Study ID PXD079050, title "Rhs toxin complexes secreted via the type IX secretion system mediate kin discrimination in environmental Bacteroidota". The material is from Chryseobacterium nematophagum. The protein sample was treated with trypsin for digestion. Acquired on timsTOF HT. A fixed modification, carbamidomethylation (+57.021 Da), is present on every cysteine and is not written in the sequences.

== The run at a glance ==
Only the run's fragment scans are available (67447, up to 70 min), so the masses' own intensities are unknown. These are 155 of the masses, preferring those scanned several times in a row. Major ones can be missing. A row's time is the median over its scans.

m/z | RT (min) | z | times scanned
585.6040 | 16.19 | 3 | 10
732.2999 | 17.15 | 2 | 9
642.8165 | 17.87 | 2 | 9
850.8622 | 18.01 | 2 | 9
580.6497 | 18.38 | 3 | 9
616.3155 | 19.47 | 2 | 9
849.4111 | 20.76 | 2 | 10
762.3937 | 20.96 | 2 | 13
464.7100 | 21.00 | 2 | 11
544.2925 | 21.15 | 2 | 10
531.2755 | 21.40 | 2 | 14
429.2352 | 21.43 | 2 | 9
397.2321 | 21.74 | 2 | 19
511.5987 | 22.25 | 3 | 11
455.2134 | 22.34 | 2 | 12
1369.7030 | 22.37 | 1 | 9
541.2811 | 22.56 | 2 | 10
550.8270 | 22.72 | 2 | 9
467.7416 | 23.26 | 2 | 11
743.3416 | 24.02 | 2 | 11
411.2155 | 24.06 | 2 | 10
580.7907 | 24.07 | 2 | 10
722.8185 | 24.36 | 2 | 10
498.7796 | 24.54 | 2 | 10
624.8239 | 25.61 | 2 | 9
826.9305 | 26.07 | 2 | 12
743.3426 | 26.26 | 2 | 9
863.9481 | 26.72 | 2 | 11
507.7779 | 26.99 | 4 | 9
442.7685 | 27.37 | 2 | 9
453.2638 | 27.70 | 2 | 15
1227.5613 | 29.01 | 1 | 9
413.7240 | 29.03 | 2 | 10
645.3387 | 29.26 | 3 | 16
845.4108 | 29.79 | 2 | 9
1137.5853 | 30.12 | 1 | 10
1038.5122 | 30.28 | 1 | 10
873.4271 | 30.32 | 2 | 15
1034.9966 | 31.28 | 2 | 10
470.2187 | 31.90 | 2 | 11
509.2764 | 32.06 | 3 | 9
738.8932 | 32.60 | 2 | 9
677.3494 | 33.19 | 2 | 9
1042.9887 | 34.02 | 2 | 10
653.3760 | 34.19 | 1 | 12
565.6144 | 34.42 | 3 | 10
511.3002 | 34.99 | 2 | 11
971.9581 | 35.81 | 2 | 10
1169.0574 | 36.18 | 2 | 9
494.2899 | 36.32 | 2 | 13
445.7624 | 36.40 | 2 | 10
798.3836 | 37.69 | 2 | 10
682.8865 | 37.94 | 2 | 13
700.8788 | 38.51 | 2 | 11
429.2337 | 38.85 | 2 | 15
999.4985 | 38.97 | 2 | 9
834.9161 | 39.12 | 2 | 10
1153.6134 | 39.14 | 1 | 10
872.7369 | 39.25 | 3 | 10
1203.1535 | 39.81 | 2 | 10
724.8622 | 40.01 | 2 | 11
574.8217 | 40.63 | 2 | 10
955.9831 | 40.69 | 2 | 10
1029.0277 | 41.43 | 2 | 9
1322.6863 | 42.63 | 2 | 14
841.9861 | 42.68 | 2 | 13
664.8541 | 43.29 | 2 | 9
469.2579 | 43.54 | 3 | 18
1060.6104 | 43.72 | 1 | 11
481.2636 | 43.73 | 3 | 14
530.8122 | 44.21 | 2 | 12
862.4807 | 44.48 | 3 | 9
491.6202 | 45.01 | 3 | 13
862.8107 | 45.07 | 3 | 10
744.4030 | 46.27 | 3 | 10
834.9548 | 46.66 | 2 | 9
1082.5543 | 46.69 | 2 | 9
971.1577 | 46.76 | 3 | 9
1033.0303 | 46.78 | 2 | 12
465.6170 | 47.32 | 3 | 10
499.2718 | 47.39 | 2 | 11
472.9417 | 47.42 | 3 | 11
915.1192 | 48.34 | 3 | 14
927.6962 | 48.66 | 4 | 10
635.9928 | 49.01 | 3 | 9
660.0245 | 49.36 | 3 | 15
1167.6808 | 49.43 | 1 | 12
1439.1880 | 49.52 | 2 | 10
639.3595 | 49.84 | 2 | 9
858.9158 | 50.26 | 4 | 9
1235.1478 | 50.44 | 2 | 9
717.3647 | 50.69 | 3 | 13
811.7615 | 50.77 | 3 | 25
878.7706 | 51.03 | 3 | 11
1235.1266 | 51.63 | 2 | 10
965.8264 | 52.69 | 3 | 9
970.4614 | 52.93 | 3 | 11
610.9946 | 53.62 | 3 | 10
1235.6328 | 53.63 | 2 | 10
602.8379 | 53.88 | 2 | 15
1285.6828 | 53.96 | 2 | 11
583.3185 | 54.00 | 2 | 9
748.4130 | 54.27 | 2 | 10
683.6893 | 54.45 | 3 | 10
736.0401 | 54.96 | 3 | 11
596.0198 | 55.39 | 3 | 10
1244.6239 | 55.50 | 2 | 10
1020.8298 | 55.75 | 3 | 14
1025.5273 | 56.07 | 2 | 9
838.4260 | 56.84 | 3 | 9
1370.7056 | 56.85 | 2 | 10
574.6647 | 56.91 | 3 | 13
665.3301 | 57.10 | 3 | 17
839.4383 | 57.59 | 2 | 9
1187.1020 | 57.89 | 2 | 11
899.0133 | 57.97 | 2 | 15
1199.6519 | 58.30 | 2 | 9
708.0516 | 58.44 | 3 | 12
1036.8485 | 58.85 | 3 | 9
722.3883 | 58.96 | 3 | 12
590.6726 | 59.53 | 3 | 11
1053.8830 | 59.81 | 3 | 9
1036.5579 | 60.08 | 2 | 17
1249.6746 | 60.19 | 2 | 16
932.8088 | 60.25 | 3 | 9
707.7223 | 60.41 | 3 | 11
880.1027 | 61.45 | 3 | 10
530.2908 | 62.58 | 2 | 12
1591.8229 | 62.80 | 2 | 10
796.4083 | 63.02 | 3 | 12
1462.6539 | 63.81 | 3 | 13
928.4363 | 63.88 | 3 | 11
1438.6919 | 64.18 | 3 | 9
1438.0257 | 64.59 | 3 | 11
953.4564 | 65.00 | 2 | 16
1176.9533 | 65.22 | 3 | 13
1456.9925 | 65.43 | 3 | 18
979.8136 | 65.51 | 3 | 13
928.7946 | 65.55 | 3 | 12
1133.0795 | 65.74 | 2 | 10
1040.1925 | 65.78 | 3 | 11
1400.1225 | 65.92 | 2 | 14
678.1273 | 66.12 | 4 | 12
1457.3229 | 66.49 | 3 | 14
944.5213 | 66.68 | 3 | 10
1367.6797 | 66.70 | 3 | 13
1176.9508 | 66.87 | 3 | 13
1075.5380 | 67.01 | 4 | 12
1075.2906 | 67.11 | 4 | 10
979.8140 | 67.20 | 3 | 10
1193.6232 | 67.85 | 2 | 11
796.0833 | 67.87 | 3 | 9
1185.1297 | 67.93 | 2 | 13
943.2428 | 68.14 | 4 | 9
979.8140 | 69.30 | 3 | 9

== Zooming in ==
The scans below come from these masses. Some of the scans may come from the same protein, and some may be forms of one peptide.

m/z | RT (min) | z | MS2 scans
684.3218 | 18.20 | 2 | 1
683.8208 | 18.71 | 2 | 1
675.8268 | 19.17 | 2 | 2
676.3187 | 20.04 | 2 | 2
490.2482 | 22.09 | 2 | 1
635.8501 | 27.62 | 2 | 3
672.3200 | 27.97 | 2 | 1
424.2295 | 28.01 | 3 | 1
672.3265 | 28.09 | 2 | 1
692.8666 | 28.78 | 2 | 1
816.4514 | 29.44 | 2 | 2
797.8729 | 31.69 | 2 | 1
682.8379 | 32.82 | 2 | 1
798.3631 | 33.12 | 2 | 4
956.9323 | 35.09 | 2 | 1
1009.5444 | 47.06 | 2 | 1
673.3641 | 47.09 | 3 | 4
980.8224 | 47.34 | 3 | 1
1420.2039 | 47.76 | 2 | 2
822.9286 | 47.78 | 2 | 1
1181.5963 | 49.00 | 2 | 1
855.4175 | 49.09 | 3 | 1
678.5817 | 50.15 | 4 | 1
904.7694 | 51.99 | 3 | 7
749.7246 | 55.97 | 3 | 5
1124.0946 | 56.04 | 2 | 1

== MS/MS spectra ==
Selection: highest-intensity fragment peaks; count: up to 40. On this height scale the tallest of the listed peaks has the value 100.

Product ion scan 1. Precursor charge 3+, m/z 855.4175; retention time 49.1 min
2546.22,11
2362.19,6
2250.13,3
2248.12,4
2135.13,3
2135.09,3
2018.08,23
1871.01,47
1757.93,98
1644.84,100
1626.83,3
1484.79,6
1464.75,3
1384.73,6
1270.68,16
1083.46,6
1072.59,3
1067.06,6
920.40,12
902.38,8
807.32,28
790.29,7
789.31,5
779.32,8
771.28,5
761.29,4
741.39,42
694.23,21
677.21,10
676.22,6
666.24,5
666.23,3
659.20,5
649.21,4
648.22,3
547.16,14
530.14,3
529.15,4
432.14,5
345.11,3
Rank 1: SDNDDFIIYPNPTTAHQDIFIK
Reliability: near certain
Lower-ranked matches: none in contention
From: T9SS C-terminal target domain-containing protein (D1632_18005, A0A3M7L8A7)
Peaks accounted for: 1644.84 y14; 1757.93 y15; 1871.01 y16; 741.39 y13^2; 807.32 b7; 2018.08 y17; 694.23 b6; 1270.68 y11; 547.16 b5; 920.40 b8; 677.21 b6-NH3; 779.32 a7; 790.29 b7-NH3; 2362.19 y20; 1067.06 y18^2; 1384.73 y12; 676.22 b6-H2O; 1083.46 b9; 432.14 b4; 666.24 a6; 789.31 b7-H2O; 2248.12 y19; 529.15 b5-H2O; 530.14 b5-NH3; 1626.83 y14-H2O; 345.11 int. DND; 1072.59 y9; 1464.75 y13-NH3

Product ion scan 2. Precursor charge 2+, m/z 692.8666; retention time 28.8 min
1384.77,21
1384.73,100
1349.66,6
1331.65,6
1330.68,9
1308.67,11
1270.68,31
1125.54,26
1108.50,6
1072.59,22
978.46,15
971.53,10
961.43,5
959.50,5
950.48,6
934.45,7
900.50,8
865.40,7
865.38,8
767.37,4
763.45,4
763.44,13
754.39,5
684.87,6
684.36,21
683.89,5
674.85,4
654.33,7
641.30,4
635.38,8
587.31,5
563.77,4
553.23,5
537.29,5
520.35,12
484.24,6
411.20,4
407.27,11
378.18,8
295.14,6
Rank 1: NPTTAHQDIFIK
Reliability: near certain
Lower-ranked matches: none in contention
From: T9SS C-terminal target domain-containing protein (D1632_18005, A0A3M7L8A7)
Peaks accounted for: 1384.73 precursor; 1270.68 y11; 1125.54 b10; 1072.59 y9; 684.36 precursor-NH3^2; 978.46 b9; 763.44 y6; 520.35 y4; 407.27 y3; 971.53 y8; 900.50 y7; 635.38 y5; 865.38 b8; 295.14 b3-H2O; 1108.50 b10-NH3; 950.48 a9; 961.43 b9-NH3; 587.31 y10^2; 411.20 int. TTAH

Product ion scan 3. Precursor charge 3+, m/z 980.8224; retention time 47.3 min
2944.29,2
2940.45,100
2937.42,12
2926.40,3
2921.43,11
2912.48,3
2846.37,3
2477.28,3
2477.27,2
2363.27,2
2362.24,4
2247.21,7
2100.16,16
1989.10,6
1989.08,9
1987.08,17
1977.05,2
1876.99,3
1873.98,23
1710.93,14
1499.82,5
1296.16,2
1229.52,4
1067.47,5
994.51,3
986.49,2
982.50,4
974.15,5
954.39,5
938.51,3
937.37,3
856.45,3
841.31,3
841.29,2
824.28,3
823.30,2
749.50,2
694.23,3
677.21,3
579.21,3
Rank 1: FSDNDDFIIYPNPTTAHQDIFIKTK
Reliability: very likely
Lower-ranked matches: none in contention
From: T9SS C-terminal target domain-containing protein (D1632_18005, A0A3M7L8A7)
Peaks accounted for: 2940.45 precursor; 1873.98 y16; 1987.08 y17; 2100.16 y18; 1710.93 y15; 2247.21 y19; 1067.47 b9; 1499.82 y13; 954.39 b8; 2362.24 y20; 694.23 b6; 937.37 b8-NH3; 579.21 b5; 824.28 b7-NH3; 677.21 b6-NH3; 841.31 b7; 2477.27 y21; 1296.16 y22^2; 749.50 y6; 823.30 b7-H2O

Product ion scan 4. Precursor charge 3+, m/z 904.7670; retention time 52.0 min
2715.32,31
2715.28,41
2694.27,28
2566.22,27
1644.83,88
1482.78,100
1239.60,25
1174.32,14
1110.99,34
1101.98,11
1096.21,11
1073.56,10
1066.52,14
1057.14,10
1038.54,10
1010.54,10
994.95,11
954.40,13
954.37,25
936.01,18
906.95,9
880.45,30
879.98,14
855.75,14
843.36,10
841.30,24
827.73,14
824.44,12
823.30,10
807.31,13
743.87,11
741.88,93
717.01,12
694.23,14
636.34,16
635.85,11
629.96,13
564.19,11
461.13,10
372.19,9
Compared with scan 3, the neutral mass is about 228.17 Da lighter. Recurring here: scan 3's b6, b7 and b8. Shifted by that mass: scan 3's y15 to 1482.78 (y13 here).
Rank 1: FSDNDDFIIYPNPTTAHQ(+0.98)DIFIK
Reliability: likely
Lower-ranked matches: none in contention
From: T9SS C-terminal target domain-containing protein (D1632_18005, A0A3M7L8A7), if the peptide is right
Peaks accounted for: 1482.78 y13; 741.88 y13^2; 2566.22 b22; 1239.60 y21^2; 841.30 b7; 636.34 y11^2; 855.75 y22^3; 694.23 b6; 954.40 b8; 823.30 b7-H2O; 1073.56 y9

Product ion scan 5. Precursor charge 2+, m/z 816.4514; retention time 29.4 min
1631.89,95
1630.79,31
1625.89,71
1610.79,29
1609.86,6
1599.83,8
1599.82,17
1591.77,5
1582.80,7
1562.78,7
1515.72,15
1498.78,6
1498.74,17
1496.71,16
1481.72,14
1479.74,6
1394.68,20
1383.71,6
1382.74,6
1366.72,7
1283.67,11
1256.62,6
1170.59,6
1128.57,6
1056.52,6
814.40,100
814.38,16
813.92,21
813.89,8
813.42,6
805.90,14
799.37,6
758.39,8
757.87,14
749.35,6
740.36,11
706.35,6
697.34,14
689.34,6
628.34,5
Rank 1: NAKNIKVTITDMAGR
Reliability: toss-up
Lower-ranked matches: none in contention
From: T9SS C-terminal target domain-containing protein (D1632_18005, A0A3M7L8A7), if the peptide is right
Peaks accounted for: 1631.89 precursor; 1382.74 b13-H2O; 1383.71 b13-NH3

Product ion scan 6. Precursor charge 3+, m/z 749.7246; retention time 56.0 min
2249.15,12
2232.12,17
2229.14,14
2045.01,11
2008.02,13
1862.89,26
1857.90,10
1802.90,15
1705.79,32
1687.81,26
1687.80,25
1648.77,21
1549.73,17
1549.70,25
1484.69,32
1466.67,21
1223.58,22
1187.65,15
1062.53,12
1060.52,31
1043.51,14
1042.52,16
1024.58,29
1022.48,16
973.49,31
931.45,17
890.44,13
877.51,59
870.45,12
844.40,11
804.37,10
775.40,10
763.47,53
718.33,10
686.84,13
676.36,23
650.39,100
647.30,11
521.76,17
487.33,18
Rank 1: ALAPHWPEASYFNIYIINK
Reliability: very likely
Lower-ranked matches: none in contention
From: T9SS C-terminal target domain-containing protein (D1632_18005, A0A3M7L8A7)
Peaks accounted for: 650.39 y5; 877.51 y7; 763.47 y6; 1484.69 b13; 973.49 b9; 1060.52 b10; 1024.58 y8; 676.36 b6; 1223.58 b11; 487.33 y4; 521.76 b10-H2O^2; 1187.65 y9; 870.45 y14-H2O^2; 2045.01 y17-H2O; 718.33 int. PHWPEA

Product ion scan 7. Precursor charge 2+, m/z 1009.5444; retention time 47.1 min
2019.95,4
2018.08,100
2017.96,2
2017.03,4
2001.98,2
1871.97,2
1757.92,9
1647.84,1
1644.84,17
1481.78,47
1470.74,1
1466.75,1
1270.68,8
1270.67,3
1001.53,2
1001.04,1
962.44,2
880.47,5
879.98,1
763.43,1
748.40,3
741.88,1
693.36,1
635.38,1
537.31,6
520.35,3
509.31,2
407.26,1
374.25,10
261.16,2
Against scan 1, the neutral mass is about 546.16 Da lighter. The peaks in common include scan 1's y11, y14 and y15. Moved by the same mass: that scan's b7 to 261.16 (b2 here), b8 to 374.25 (b3 here), b9 to 537.31 (b4 here).
Rank 1: FIIYPNPTTAHQDIFIK
Reliability: near certain
Lower-ranked matches: none in contention
From: T9SS C-terminal target domain-containing protein (D1632_18005, A0A3M7L8A7)
Peaks accounted for: 2018.08 precursor; 1481.78 y13; 1644.84 y14; 374.25 b3; 1757.92 y15; 1270.68 y11; 537.31 b4; 748.40 b6; 520.35 y4; 509.31 a4; 261.16 b2; 1871.97 b16; 1001.04 precursor-NH3^2; 407.26 y3; 635.38 y5; 763.43 y6

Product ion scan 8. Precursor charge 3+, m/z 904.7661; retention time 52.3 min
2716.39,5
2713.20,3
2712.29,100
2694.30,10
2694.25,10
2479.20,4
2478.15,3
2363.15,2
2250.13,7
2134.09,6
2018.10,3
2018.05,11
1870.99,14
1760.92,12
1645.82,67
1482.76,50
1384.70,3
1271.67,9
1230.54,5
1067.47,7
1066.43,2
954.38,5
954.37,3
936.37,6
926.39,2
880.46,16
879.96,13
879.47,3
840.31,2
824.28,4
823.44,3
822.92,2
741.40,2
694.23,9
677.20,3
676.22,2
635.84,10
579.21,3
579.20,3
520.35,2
Compared with scan 3, this peptide measures about 228.17 Da lighter. The peaks in common include scan 3's b5, b6, b8 and b9. Shifted by that mass: scan 3's y13 to 1271.67 (y11 here), y15 to 1482.76 (y13 here), y16 to 1645.82 (y14 here), y20 to 2134.09 (y18 here).
Rank 1: FSDNDDFIIYPNPTTAHQ(+0.98)DIFIK
Reliability: toss-up
Lower-ranked matches: FSDNDDFIIYPN(+0.98)PTTAHQDIFIK, long shot
The site of the modification is ambiguous.
From: T9SS C-terminal target domain-containing protein (D1632_18005, A0A3M7L8A7), if the peptide is right
Peaks accounted for (best match): 2712.29 precursor; 1645.82 y14; 1482.76 y13; 880.46 y15^2+i; 879.96 y15^2; 694.23 b6; 1271.67 y11; 1067.47 b9; 936.37 b8-H2O; 2134.09 y18; 1230.54 b10; 954.38 b8; 824.28 b7-NH3; 579.20 b5; 677.20 b6-NH3; 926.39 a8; 2363.15 y20; 676.22 b6-H2O; 520.35 y4

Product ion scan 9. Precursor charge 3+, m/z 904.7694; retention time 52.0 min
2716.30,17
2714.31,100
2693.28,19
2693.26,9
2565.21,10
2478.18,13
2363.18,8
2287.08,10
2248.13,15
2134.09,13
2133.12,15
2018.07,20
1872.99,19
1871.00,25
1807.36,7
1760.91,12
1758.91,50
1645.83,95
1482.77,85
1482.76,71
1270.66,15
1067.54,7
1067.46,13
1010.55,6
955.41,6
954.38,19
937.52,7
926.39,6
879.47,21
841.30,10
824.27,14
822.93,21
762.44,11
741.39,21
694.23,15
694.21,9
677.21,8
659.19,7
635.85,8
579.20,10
Compared with scan 3, this peptide measures about 228.16 Da lighter. Recurring here: scan 3's b5, b6, b7, b8 and b9. Shifted by that mass: scan 3's y15 to 1482.76 (y13 here), y16 to 1645.83 (y14 here), y17 to 1758.91 (y15 here), y20 to 2134.09 (y18 here).
Rank 1: FSDNDDFIIYPN(+0.98)PTTAHQDIFIK
Reliability: very likely
Lower-ranked matches: none in contention
From: T9SS C-terminal target domain-containing protein (D1632_18005, A0A3M7L8A7)
Peaks accounted for: 1645.83 y14; 1482.76 y13; 1758.91 y15; 954.38 b8; 694.23 b6; 1270.66 y11; 824.27 b7-NH3; 2478.18 y21; 2134.09 y18; 1067.46 b9; 841.30 b7; 579.20 b5; 2565.21 y22; 2363.18 y20; 635.85 y11^2; 677.21 b6-NH3; 1067.54 y18^2; 926.39 a8

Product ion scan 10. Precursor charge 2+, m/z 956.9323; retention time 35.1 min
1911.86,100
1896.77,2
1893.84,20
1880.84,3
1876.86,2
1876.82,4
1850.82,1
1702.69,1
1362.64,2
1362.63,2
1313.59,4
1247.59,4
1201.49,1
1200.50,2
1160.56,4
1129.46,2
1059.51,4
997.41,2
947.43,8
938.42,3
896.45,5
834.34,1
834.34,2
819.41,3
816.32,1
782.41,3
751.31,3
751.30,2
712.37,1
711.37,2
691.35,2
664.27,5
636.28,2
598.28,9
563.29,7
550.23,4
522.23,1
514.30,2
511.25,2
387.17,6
Rank 1: QWSCGFDNVQQPYQR
Reliability: toss-up
Lower-ranked matches: none in contention
From: T9SS C-terminal target domain-containing protein (D1632_18005, A0A3M7L8A7), if the peptide is right
Peaks accounted for: 563.29 y4; 819.41 y6; 691.35 y5

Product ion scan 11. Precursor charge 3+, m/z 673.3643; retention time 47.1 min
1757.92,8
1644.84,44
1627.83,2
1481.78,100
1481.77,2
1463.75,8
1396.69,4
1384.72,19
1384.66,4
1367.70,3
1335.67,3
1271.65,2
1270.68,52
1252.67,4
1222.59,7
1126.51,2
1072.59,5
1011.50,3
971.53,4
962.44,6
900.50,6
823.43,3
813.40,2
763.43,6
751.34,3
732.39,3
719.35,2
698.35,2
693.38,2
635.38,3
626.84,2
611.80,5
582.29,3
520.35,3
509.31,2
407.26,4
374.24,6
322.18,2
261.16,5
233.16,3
Same neutral mass as scan 7, in a different charge state and at about the same time. Shared peaks include scan 7's y3, y4, y5, y6, y11, y13, y14 and y15.
Rank 1: FIIYPNPTTAHQDIFIK
Reliability: near certain
Lower-ranked matches: none in contention
From: T9SS C-terminal target domain-containing protein (D1632_18005, A0A3M7L8A7)
Peaks accounted for: 1270.68 y11; 1644.84 y14; 1384.72 y12; 1757.92 y15; 900.50 y7; 763.43 y6; 374.24 b3; 261.16 b2; 1072.59 y9; 407.26 y3; 1252.67 y11-H2O; 971.53 y8; 233.16 a2; 732.39 y13-H2O^2; 520.35 y4; 635.38 y5; 1367.70 y12-NH3; 582.29 int. PNPTTA; 1481.77 y13; 626.84 y11-H2O^2

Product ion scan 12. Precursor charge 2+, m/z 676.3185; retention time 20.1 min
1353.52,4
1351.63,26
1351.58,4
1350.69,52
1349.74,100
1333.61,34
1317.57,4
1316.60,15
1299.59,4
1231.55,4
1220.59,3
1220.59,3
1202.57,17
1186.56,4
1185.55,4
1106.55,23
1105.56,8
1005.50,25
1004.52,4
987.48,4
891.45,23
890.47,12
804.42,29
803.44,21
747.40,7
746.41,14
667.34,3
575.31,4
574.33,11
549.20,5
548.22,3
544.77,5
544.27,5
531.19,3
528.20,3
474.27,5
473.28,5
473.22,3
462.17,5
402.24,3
Rank 1: MN(+0.98)TNSGATTAQVR
Reliability: toss-up
Lower-ranked matches: MNTN(+0.98)SGATTAQVR, long shot
The site of the modification is ambiguous.
From: T9SS C-terminal target domain-containing protein (D1632_18005, A0A3M7L8A7)
Peaks accounted for (best match): 1351.63 precursor; 803.44 y8; 1202.57 y12-H2O; 746.41 y7; 890.47 y9; 574.33 y5; 1105.56 y11; 544.77 y11-NH3^2; 549.20 b5; 544.27 y11-H2O^2; 462.17 b4; 473.28 y4; 987.48 y10-NH3; 1004.52 y10; 1220.59 y12; 531.19 b5-H2O; 402.24 y3

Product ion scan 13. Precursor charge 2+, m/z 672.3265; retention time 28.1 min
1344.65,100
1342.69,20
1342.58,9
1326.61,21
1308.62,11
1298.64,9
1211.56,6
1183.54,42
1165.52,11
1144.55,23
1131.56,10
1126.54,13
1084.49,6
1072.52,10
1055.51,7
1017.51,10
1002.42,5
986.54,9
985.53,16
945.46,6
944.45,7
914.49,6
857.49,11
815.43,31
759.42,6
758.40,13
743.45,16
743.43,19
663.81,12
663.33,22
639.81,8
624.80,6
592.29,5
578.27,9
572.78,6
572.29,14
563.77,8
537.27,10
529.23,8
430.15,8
Rank 1: DPNCNPTTGIVR
Reliability: very likely
Lower-ranked matches: none in contention
From: T9SS C-terminal target domain-containing protein (D1632_18005, A0A3M7L8A7)
Peaks accounted for: 743.45 y7; 663.81 precursor-NH3^2; 857.49 y8; 1131.56 y10; 1017.51 y9; 1211.56 y11-NH3

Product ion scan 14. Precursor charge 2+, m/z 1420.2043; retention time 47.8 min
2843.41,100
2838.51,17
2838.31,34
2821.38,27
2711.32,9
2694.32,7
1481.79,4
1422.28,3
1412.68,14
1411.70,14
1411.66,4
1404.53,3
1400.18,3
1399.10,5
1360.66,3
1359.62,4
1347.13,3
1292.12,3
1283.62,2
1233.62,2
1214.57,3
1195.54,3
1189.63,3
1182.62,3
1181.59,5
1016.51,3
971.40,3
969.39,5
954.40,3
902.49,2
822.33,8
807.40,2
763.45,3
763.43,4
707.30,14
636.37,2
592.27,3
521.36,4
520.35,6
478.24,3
Against scan 1, the neutral mass is about 275.16 Da heavier. Shifted by that mass: that scan's b4 to 707.30 (b6 here), b5 to 822.33 (b7 here), b6 to 969.39 (b8 here), b8 to 1195.54 (b10 here).
Rank 1: KFSDNDDFIIYPNPTTAHQDIFIK
Reliability: very likely
Lower-ranked matches: none in contention
From: T9SS C-terminal target domain-containing protein (D1632_18005, A0A3M7L8A7)
Peaks accounted for: 707.30 b6; 1411.70 precursor-NH3^2; 2711.32 y23; 822.33 b7; 2694.32 y23-NH3; 520.35 y4; 969.39 b8; 1181.59 y20^2; 763.43 y6; 1481.79 y13; 1347.13 b23^2; 592.27 b5; 1195.54 b10; 478.24 b4

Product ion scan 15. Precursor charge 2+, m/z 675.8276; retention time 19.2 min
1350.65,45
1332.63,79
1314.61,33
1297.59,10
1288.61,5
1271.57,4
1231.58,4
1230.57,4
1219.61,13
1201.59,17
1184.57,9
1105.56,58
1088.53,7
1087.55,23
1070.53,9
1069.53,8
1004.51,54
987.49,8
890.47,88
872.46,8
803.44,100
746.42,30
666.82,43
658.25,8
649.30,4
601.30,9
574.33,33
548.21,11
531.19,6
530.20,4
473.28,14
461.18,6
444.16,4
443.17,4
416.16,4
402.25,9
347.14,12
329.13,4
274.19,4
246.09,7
Rank 1: MNTNSGATTAQVR
Reliability: near certain
Lower-ranked matches: none in contention
From: T9SS C-terminal target domain-containing protein (D1632_18005, A0A3M7L8A7)
Peaks accounted for: 803.44 y8; 890.47 y9; 1105.56 y11; 1004.51 y10; 1350.65 precursor; 666.82 precursor-H2O^2; 574.33 y5; 746.42 y7; 1087.55 y11-H2O; 1201.59 y12-H2O; 473.28 y4; 1219.61 y12; 347.14 b3; 548.21 b5; 402.25 y3; 601.30 y12-H2O^2; 872.46 y9-H2O; 987.49 y10-NH3; 1088.53 y11-NH3; 246.09 b2; 531.19 b5-NH3; 461.18 b4; 274.19 y2; 444.16 b4-NH3; 329.13 b3-H2O; 530.20 b5-H2O; 443.17 b4-H2O

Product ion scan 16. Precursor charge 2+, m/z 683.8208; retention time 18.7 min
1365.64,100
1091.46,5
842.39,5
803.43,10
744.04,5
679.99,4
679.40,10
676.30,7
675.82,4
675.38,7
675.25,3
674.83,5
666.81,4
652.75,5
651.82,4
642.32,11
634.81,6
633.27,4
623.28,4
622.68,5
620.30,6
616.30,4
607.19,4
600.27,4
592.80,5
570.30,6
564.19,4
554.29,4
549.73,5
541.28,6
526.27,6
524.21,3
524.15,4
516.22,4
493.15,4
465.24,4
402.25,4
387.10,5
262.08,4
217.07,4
Compared with scan 15, the neutral mass is about 15.99 Da heavier. Recurring here: that scan's y3 and y8. Moved by the same mass: that scan's b2 to 262.08.
Rank 1: M(+15.99)NTNSGATTAQVR
Reliability: very likely
Lower-ranked matches: none in contention
From: T9SS C-terminal target domain-containing protein (D1632_18005, A0A3M7L8A7)
Peaks accounted for: 803.43 y8; 675.38 y6; 674.83 precursor-H2O^2; 262.08 b2; 402.25 y3; 651.82 precursor-CH4SO^2; 675.25 b7-NH3

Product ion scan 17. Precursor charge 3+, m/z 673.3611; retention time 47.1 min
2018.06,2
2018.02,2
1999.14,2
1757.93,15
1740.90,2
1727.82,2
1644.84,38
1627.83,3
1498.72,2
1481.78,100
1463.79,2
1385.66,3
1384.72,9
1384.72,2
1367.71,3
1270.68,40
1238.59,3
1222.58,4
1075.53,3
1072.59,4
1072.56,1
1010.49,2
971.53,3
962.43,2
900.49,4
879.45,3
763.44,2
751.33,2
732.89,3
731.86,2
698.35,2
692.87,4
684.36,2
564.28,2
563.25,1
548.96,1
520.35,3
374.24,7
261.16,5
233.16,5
The same precursor as scan 11 and at about the same time. Shared peaks include that scan's y7, y8, y9, y11, y12, y13, y14 and y15.
Rank 1: FIIYPNPTTAHQDIFIK
Reliability: near certain
Lower-ranked matches: none in contention
From: T9SS C-terminal target domain-containing protein (D1632_18005, A0A3M7L8A7)
Peaks accounted for: 1481.78 y13; 1270.68 y11; 1644.84 y14; 1757.93 y15; 1384.72 y12; 374.24 b3; 261.16 b2; 233.16 a2; 692.87 y12^2; 900.49 y7; 1072.59 y9; 971.53 y8; 520.35 y4; 763.44 y6; 1498.72 b13; 548.96 y14^3

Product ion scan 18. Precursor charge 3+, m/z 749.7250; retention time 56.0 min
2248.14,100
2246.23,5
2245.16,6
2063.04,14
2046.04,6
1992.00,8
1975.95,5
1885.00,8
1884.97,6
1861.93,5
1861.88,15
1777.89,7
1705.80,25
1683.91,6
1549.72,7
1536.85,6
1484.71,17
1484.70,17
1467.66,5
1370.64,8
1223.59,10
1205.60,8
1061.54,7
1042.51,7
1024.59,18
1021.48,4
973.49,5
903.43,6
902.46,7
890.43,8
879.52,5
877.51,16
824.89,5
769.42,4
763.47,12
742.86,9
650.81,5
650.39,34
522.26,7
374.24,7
Same precursor as scan 6 and at about the same time. Shared peaks include scan 6's b9, b11, b13, y5, y6, y7 and y8.
Rank 1: ALAPHWPEASYFNIYIINK
Reliability: near certain
Lower-ranked matches: none in contention
From: T9SS C-terminal target domain-containing protein (D1632_18005, A0A3M7L8A7)
Peaks accounted for: 650.39 y5; 1024.59 y8; 1484.70 b13; 877.51 y7; 2063.04 y17; 763.47 y6; 1223.59 b11; 742.86 b13^2; 1370.64 b12; 1992.00 y16; 1042.51 b10-H2O; 902.46 b8; 374.24 y3; 2046.04 y17-NH3; 1467.66 b13-NH3; 973.49 b9

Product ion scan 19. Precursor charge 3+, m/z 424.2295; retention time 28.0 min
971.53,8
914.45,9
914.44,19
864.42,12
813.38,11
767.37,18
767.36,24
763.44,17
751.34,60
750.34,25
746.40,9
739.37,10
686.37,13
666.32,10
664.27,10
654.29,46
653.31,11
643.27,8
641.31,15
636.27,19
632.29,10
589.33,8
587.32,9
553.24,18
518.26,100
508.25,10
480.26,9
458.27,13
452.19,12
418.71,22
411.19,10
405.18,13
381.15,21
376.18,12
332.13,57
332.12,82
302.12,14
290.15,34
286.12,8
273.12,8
Against scan 2, the neutral mass is about 114.05 Da lighter. The peaks in common include scan 2's y6, y8 and y10^2. Shifted by that mass: that scan's b8 to 751.34 (b7 here), b9 to 864.42 (b8 here).
Rank 1: PTTAHQDIFIK
Reliability: near certain
Lower-ranked matches: none in contention
From: T9SS C-terminal target domain-containing protein (D1632_18005, A0A3M7L8A7)
Peaks accounted for: 751.34 b7; 763.44 y6; 864.42 b8; 508.25 b5; 480.26 a5; 746.40 y6-NH3; 587.32 y10^2; 971.53 y8

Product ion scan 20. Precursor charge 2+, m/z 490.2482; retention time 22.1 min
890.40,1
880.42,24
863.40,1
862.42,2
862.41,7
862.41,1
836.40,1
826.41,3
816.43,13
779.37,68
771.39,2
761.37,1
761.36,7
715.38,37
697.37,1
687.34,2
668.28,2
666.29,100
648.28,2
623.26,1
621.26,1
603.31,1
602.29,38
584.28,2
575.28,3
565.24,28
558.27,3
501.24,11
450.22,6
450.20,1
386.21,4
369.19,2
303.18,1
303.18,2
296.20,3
Rank 1: VTITDM(+15.99)AGR
Reliability: near certain
Lower-ranked matches: none in contention
From: T9SS C-terminal target domain-containing protein (D1632_18005, A0A3M7L8A7)
Peaks accounted for: 666.29 y6; 779.37 y7; 602.29 y6-CH4SO; 715.38 y7-CH4SO; 565.24 y5; 880.42 y8; 816.43 y8-CH4SO; 501.24 y5-CH4SO; 761.36 y7-H2O; 862.41 y8-H2O; 450.22 y4; 296.20 b3-H2O; 648.28 y6-H2O; 303.18 y3; 863.40 y8-NH3

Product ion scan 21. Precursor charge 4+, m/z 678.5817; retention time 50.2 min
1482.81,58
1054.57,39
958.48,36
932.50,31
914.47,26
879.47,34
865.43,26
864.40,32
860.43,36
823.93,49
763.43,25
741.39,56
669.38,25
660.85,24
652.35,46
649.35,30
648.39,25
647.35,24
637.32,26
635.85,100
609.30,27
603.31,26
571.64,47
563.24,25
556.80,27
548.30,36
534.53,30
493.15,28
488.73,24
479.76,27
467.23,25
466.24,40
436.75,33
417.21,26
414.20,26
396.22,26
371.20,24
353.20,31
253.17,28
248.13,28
Rank 1: FSDNDDFIIYPNPTTAHQDIFIK
Reliability: toss-up
Lower-ranked matches: none in contention
From: T9SS C-terminal target domain-containing protein (D1632_18005, A0A3M7L8A7), if the peptide is right
Peaks accounted for: 635.85 y11^2; 741.39 y13^2; 1054.57 y9-H2O; 879.47 y15^2; 763.43 y6

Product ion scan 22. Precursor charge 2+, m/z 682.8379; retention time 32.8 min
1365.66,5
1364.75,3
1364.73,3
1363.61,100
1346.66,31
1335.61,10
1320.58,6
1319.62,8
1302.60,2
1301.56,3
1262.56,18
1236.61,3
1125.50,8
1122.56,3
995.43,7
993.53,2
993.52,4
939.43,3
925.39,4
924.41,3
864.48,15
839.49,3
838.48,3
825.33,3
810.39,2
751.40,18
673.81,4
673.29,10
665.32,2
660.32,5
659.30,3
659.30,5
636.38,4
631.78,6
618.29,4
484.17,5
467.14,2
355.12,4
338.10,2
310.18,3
Rank 1: QNEEIDNVIYK
Reliability: near certain
Lower-ranked matches: none in contention
From: T9SS C-terminal target domain-containing protein (D1632_18005, A0A3M7L8A7)
Peaks accounted for: 751.40 y6; 864.48 y7; 484.17 b4-NH3; 925.39 b8-NH3; 636.38 y5; 355.12 b3-NH3; 1122.56 y9; 924.41 b8-H2O; 310.18 y2; 1236.61 y10; 993.53 y8

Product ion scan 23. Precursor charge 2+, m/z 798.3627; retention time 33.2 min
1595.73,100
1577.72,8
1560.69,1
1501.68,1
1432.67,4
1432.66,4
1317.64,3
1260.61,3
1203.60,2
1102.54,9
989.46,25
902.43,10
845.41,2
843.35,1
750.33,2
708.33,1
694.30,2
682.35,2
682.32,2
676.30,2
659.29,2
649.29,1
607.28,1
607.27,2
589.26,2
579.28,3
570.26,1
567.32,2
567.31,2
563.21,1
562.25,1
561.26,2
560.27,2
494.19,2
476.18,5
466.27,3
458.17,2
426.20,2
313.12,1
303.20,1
Rank 1: YN(+0.98)GGTISGYDTYGVK
Reliability: near certain
Lower-ranked matches: none in contention
From: T9SS C-terminal target domain-containing protein (D1632_18005, A0A3M7L8A7)
Peaks accounted for: 1595.73 precursor; 989.46 y9; 902.43 y8; 1102.54 y10; 476.18 b5-H2O; 1432.66 y14; 1260.61 y12; 466.27 y4; 1317.64 y13; 494.19 b5; 589.26 b6-H2O; 1203.60 y11; 567.31 y5; 682.35 y6; 845.41 y7; 607.27 b6; 694.30 b7; 676.30 b7-H2O; 303.20 y3; 708.33 y14-NH3^2

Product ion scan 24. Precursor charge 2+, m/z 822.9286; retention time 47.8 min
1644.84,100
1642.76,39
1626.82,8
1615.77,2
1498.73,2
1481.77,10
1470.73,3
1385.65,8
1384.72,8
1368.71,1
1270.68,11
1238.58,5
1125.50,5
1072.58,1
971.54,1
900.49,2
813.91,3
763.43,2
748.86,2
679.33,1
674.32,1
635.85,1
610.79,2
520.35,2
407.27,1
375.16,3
Against scan 2, the neutral mass is about 260.12 Da heavier. The peaks in common include that scan's y3, y4, y6, y7, y8, y9 and y11. Shifted by that mass: that scan's b8 to 1125.50 (b10 here), b9 to 1238.58 (b11 here), b10 to 1385.65 (b12 here).
Rank 1: YPNPTTAHQDIFIK
Reliability: near certain
Lower-ranked matches: none in contention
From: T9SS C-terminal target domain-containing protein (D1632_18005, A0A3M7L8A7)
Peaks accounted for: 1644.84 precursor; 1270.68 y11; 1481.77 y13; 1384.72 y12; 1385.65 b12; 1238.58 b11; 1125.50 b10; 375.16 b3; 813.91 precursor-H2O^2; 1470.73 a13; 1498.73 b13; 763.43 y6; 900.49 y7; 610.79 b11-H2O^2; 520.35 y4; 1072.58 y9; 674.32 b6; 971.54 y8; 407.27 y3

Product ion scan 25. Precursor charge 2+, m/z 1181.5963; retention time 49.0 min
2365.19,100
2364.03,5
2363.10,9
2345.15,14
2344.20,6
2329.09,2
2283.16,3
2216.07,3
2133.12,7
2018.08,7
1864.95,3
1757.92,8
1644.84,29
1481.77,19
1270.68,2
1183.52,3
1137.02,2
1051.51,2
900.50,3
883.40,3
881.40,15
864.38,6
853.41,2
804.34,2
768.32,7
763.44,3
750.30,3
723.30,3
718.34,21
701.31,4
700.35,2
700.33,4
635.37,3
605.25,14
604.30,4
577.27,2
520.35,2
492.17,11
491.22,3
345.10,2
Relative to scan 1, this peptide measures about 202.05 Da lighter. Shared peaks include that scan's y11, y14, y15 and y17. Moved by the same mass: that scan's b6 to 492.17 (b4 here), b7 to 605.25 (b5 here), b8 to 718.34 (b6 here), b9 to 881.40 (b7 here).
Rank 1: NDDFIIYPNPTTAHQDIFIK
Reliability: near certain
Lower-ranked matches: none in contention
From: T9SS C-terminal target domain-containing protein (D1632_18005, A0A3M7L8A7)
Peaks accounted for: 1644.84 y14; 718.34 b6; 1481.77 y13; 881.40 b7; 605.25 b5; 492.17 b4; 1757.92 y15; 2133.12 y18; 2018.08 y17; 864.38 b7-NH3; 701.31 b6-NH3; 700.33 b6-H2O; 900.50 y7; 2216.07 b19; 763.44 y6; 635.37 y5; 491.22 int. DDFI; 1270.68 y11; 520.35 y4; 853.41 a7

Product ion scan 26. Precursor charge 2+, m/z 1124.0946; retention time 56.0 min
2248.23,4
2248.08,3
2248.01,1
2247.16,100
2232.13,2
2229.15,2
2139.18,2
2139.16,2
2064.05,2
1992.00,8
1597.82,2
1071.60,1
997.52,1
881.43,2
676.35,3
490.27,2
Rank 1: ALAPHWPEASYFNIYIINK
Reliability: toss-up
Lower-ranked matches: none in contention
From: T9SS C-terminal target domain-containing protein (D1632_18005, A0A3M7L8A7), if the peptide is right
Peaks accounted for: 2247.16 precursor; 1992.00 y16; 676.35 b6; 490.27 b5

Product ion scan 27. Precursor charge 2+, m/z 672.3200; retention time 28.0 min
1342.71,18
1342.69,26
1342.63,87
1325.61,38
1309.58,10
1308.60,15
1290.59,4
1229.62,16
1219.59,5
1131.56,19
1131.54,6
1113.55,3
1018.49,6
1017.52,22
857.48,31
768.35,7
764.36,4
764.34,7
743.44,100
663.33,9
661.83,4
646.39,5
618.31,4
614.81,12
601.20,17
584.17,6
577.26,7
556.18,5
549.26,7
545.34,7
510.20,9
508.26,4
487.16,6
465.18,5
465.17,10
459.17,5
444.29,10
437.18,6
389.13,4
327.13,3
Same precursor as scan 13 and at about the same time. Recurring here: scan 13's y7, y8, y9 and y10.
Rank 1: DPNCNPTTGIVR
Reliability: near certain
Lower-ranked matches: none in contention
From: T9SS C-terminal target domain-containing protein (D1632_18005, A0A3M7L8A7)
Peaks accounted for: 743.44 y7; 857.48 y8; 1017.52 y9; 1131.56 y10; 601.20 b5; 614.81 y11^2; 444.29 y4; 545.34 y5; 584.17 b5-NH3; 487.16 b4; 459.17 a4; 646.39 y6; 389.13 int. NCN; 327.13 b3; 1113.55 y10-H2O

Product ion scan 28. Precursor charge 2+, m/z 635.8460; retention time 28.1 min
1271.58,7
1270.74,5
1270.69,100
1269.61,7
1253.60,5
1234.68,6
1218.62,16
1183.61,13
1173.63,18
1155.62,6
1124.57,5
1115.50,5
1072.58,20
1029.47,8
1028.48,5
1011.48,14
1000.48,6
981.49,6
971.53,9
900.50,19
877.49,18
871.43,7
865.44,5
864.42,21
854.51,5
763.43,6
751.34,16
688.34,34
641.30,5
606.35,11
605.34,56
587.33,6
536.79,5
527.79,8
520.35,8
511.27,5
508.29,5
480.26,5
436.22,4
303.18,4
Same neutral mass as scan 19, in a different charge state and at about the same time. The peaks in common include scan 19's b7, b8, y6, y8 and y10^2.
Rank 1: PTTAHQDIFIK
Reliability: near certain
Lower-ranked matches: none in contention
From: T9SS C-terminal target domain-containing protein (D1632_18005, A0A3M7L8A7)
Peaks accounted for: 1270.69 precursor; 864.42 b8; 1072.58 y9; 900.50 y7; 1173.63 y10; 751.34 b7; 1011.48 b9; 971.53 y8; 527.79 y9-H2O^2; 520.35 y4; 587.33 y10^2; 1155.62 y10-H2O; 763.43 y6; 1124.57 b10; 536.79 y9^2

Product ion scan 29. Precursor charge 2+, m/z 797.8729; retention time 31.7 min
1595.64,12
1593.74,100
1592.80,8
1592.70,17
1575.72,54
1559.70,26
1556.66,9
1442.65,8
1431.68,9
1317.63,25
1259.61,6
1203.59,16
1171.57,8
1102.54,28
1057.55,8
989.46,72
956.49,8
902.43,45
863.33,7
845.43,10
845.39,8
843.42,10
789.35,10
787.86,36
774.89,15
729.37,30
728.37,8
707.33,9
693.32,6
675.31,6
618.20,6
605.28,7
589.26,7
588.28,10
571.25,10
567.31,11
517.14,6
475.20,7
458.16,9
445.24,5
Compared with scan 23, the neutral mass is about 0.98 Da lighter. Shared peaks include scan 23's y5, y7, y8, y9, y10, y11 and y13. Shifted by that mass: scan 23's b7 to 693.32, y14 to 1431.68.
Rank 1: YNGGTISGYDTYGVK
Reliability: near certain
Lower-ranked matches: none in contention
From: T9SS C-terminal target domain-containing protein (D1632_18005, A0A3M7L8A7)
Peaks accounted for: 989.46 y9; 902.43 y8; 1102.54 y10; 1317.63 y13; 1203.59 y11; 567.31 y5; 789.35 precursor-NH3^2; 588.28 b6-H2O; 1431.68 y14; 707.33 y14-H2O^2; 845.39 y7; 475.20 b5-H2O; 589.26 b6-NH3; 675.31 b7-H2O; 693.32 b7

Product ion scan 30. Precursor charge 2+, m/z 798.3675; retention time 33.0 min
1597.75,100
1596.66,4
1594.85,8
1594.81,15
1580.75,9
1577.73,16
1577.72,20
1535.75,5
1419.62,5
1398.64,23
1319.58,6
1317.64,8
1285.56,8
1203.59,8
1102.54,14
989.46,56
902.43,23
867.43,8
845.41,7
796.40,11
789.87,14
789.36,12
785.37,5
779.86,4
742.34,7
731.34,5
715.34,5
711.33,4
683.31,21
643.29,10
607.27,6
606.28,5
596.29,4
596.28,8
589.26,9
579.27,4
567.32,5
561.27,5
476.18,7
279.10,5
Same precursor as scan 23 and at about the same time. Recurring here: that scan's b6, y5, y7, y8, y9, y10, y11 and y13.
Rank 1: YN(+0.98)GGTISGYDTYGVK
Reliability: very likely
Lower-ranked matches: none in contention
From: T9SS C-terminal target domain-containing protein (D1632_18005, A0A3M7L8A7)
Peaks accounted for: 989.46 y9; 902.43 y8; 1102.54 y10; 789.36 precursor-H2O^2; 589.26 b6-H2O; 1203.59 y11; 1317.64 y13; 476.18 b5-H2O; 845.41 y7; 607.27 b6; 567.32 y5; 279.10 b2; 579.27 a6

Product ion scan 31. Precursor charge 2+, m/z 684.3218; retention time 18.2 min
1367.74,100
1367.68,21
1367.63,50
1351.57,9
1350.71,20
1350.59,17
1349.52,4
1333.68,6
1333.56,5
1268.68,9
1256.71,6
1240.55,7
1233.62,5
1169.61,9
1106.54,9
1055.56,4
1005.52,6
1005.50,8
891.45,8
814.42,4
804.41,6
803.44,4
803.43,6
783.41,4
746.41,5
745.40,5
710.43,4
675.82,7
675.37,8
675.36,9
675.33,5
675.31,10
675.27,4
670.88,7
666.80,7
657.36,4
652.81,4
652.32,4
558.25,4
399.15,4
Rank 1: M(+15.99)NTN(+0.98)SGATTAQVR
Reliability: long shot
Lower-ranked matches: none in contention
From: T9SS C-terminal target domain-containing protein (D1632_18005, A0A3M7L8A7), if the peptide is right
Peaks accounted for: 675.31 precursor-H2O^2; 1106.54 y11; 675.37 y6; 1005.50 y10; 803.43 y8; 746.41 y7; 657.36 y6-H2O

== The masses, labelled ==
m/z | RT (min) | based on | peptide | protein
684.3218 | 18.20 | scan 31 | M(+15.99)NTN(+0.98)SGATTAQVR (only a guess) | T9SS C-terminal target domain-containing protein (A0A3M7L8A7), if the peptide is right
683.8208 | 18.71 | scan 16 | M(+15.99)NTNSGATTAQVR | T9SS C-terminal target domain-containing protein (A0A3M7L8A7)
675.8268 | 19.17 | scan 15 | MNTNSGATTAQVR | T9SS C-terminal target domain-containing protein (A0A3M7L8A7)
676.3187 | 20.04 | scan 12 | MN(+0.98)TNSGATTAQVR (site uncertain) | T9SS C-terminal target domain-containing protein (A0A3M7L8A7)
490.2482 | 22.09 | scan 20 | VTITDM(+15.99)AGR | T9SS C-terminal target domain-containing protein (A0A3M7L8A7)
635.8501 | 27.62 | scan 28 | PTTAHQDIFIK | T9SS C-terminal target domain-containing protein (A0A3M7L8A7)
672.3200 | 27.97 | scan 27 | DPNCNPTTGIVR | T9SS C-terminal target domain-containing protein (A0A3M7L8A7)
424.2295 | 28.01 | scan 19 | PTTAHQDIFIK | T9SS C-terminal target domain-containing protein (A0A3M7L8A7)
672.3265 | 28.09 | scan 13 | DPNCNPTTGIVR | T9SS C-terminal target domain-containing protein (A0A3M7L8A7)
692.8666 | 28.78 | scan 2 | NPTTAHQDIFIK | T9SS C-terminal target domain-containing protein (A0A3M7L8A7)
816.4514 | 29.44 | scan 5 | NAKNIKVTITDMAGR (uncertain) | T9SS C-terminal target domain-containing protein (A0A3M7L8A7), if the peptide is right
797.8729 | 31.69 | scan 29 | YNGGTISGYDTYGVK | T9SS C-terminal target domain-containing protein (A0A3M7L8A7)
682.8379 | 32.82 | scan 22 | QNEEIDNVIYK | T9SS C-terminal target domain-containing protein (A0A3M7L8A7)
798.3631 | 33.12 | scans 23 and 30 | YN(+0.98)GGTISGYDTYGVK | T9SS C-terminal target domain-containing protein (A0A3M7L8A7)
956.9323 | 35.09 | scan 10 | QWSCGFDNVQQPYQR (uncertain) | T9SS C-terminal target domain-containing protein (A0A3M7L8A7), if the peptide is right
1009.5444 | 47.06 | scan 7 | FIIYPNPTTAHQDIFIK | T9SS C-terminal target domain-containing protein (A0A3M7L8A7)
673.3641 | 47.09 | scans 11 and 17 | FIIYPNPTTAHQDIFIK | T9SS C-terminal target domain-containing protein (A0A3M7L8A7)
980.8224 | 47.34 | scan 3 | FSDNDDFIIYPNPTTAHQDIFIKTK | T9SS C-terminal target domain-containing protein (A0A3M7L8A7)
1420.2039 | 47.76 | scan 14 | KFSDNDDFIIYPNPTTAHQDIFIK | T9SS C-terminal target domain-containing protein (A0A3M7L8A7)
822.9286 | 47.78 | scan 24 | YPNPTTAHQDIFIK | T9SS C-terminal target domain-containing protein (A0A3M7L8A7)
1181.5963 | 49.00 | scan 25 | NDDFIIYPNPTTAHQDIFIK | T9SS C-terminal target domain-containing protein (A0A3M7L8A7)
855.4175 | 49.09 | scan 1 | SDNDDFIIYPNPTTAHQDIFIK | T9SS C-terminal target domain-containing protein (A0A3M7L8A7)
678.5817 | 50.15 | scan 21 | FSDNDDFIIYPNPTTAHQDIFIK (uncertain) | T9SS C-terminal target domain-containing protein (A0A3M7L8A7), if the peptide is right
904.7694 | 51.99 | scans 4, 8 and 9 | FSDNDDFIIYPN(+0.98)PTTAHQDIFIK | T9SS C-terminal target domain-containing protein (A0A3M7L8A7)
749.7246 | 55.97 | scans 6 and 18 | ALAPHWPEASYFNIYIINK | T9SS C-terminal target domain-containing protein (A0A3M7L8A7)
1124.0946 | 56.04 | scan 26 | ALAPHWPEASYFNIYIINK (uncertain) | T9SS C-terminal target domain-containing protein (A0A3M7L8A7), if the peptide is right

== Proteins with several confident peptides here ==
- Scans 1, 2, 3, 6, 7, 9, 11, 12, 13, 14, 15, 16, 17, 18, 19, 20, 22, 23, 24, 25, 27, 28, 29 and 30: 15 peptides of T9SS C-terminal target domain-containing protein (D1632_18005, A0A3M7L8A7). These scans cover residues 37-47, 141-199, 540-565 and 572-580 of its 624 residues. Scans 4, 5, 8, 10, 21, 26 and 31 may belong here too.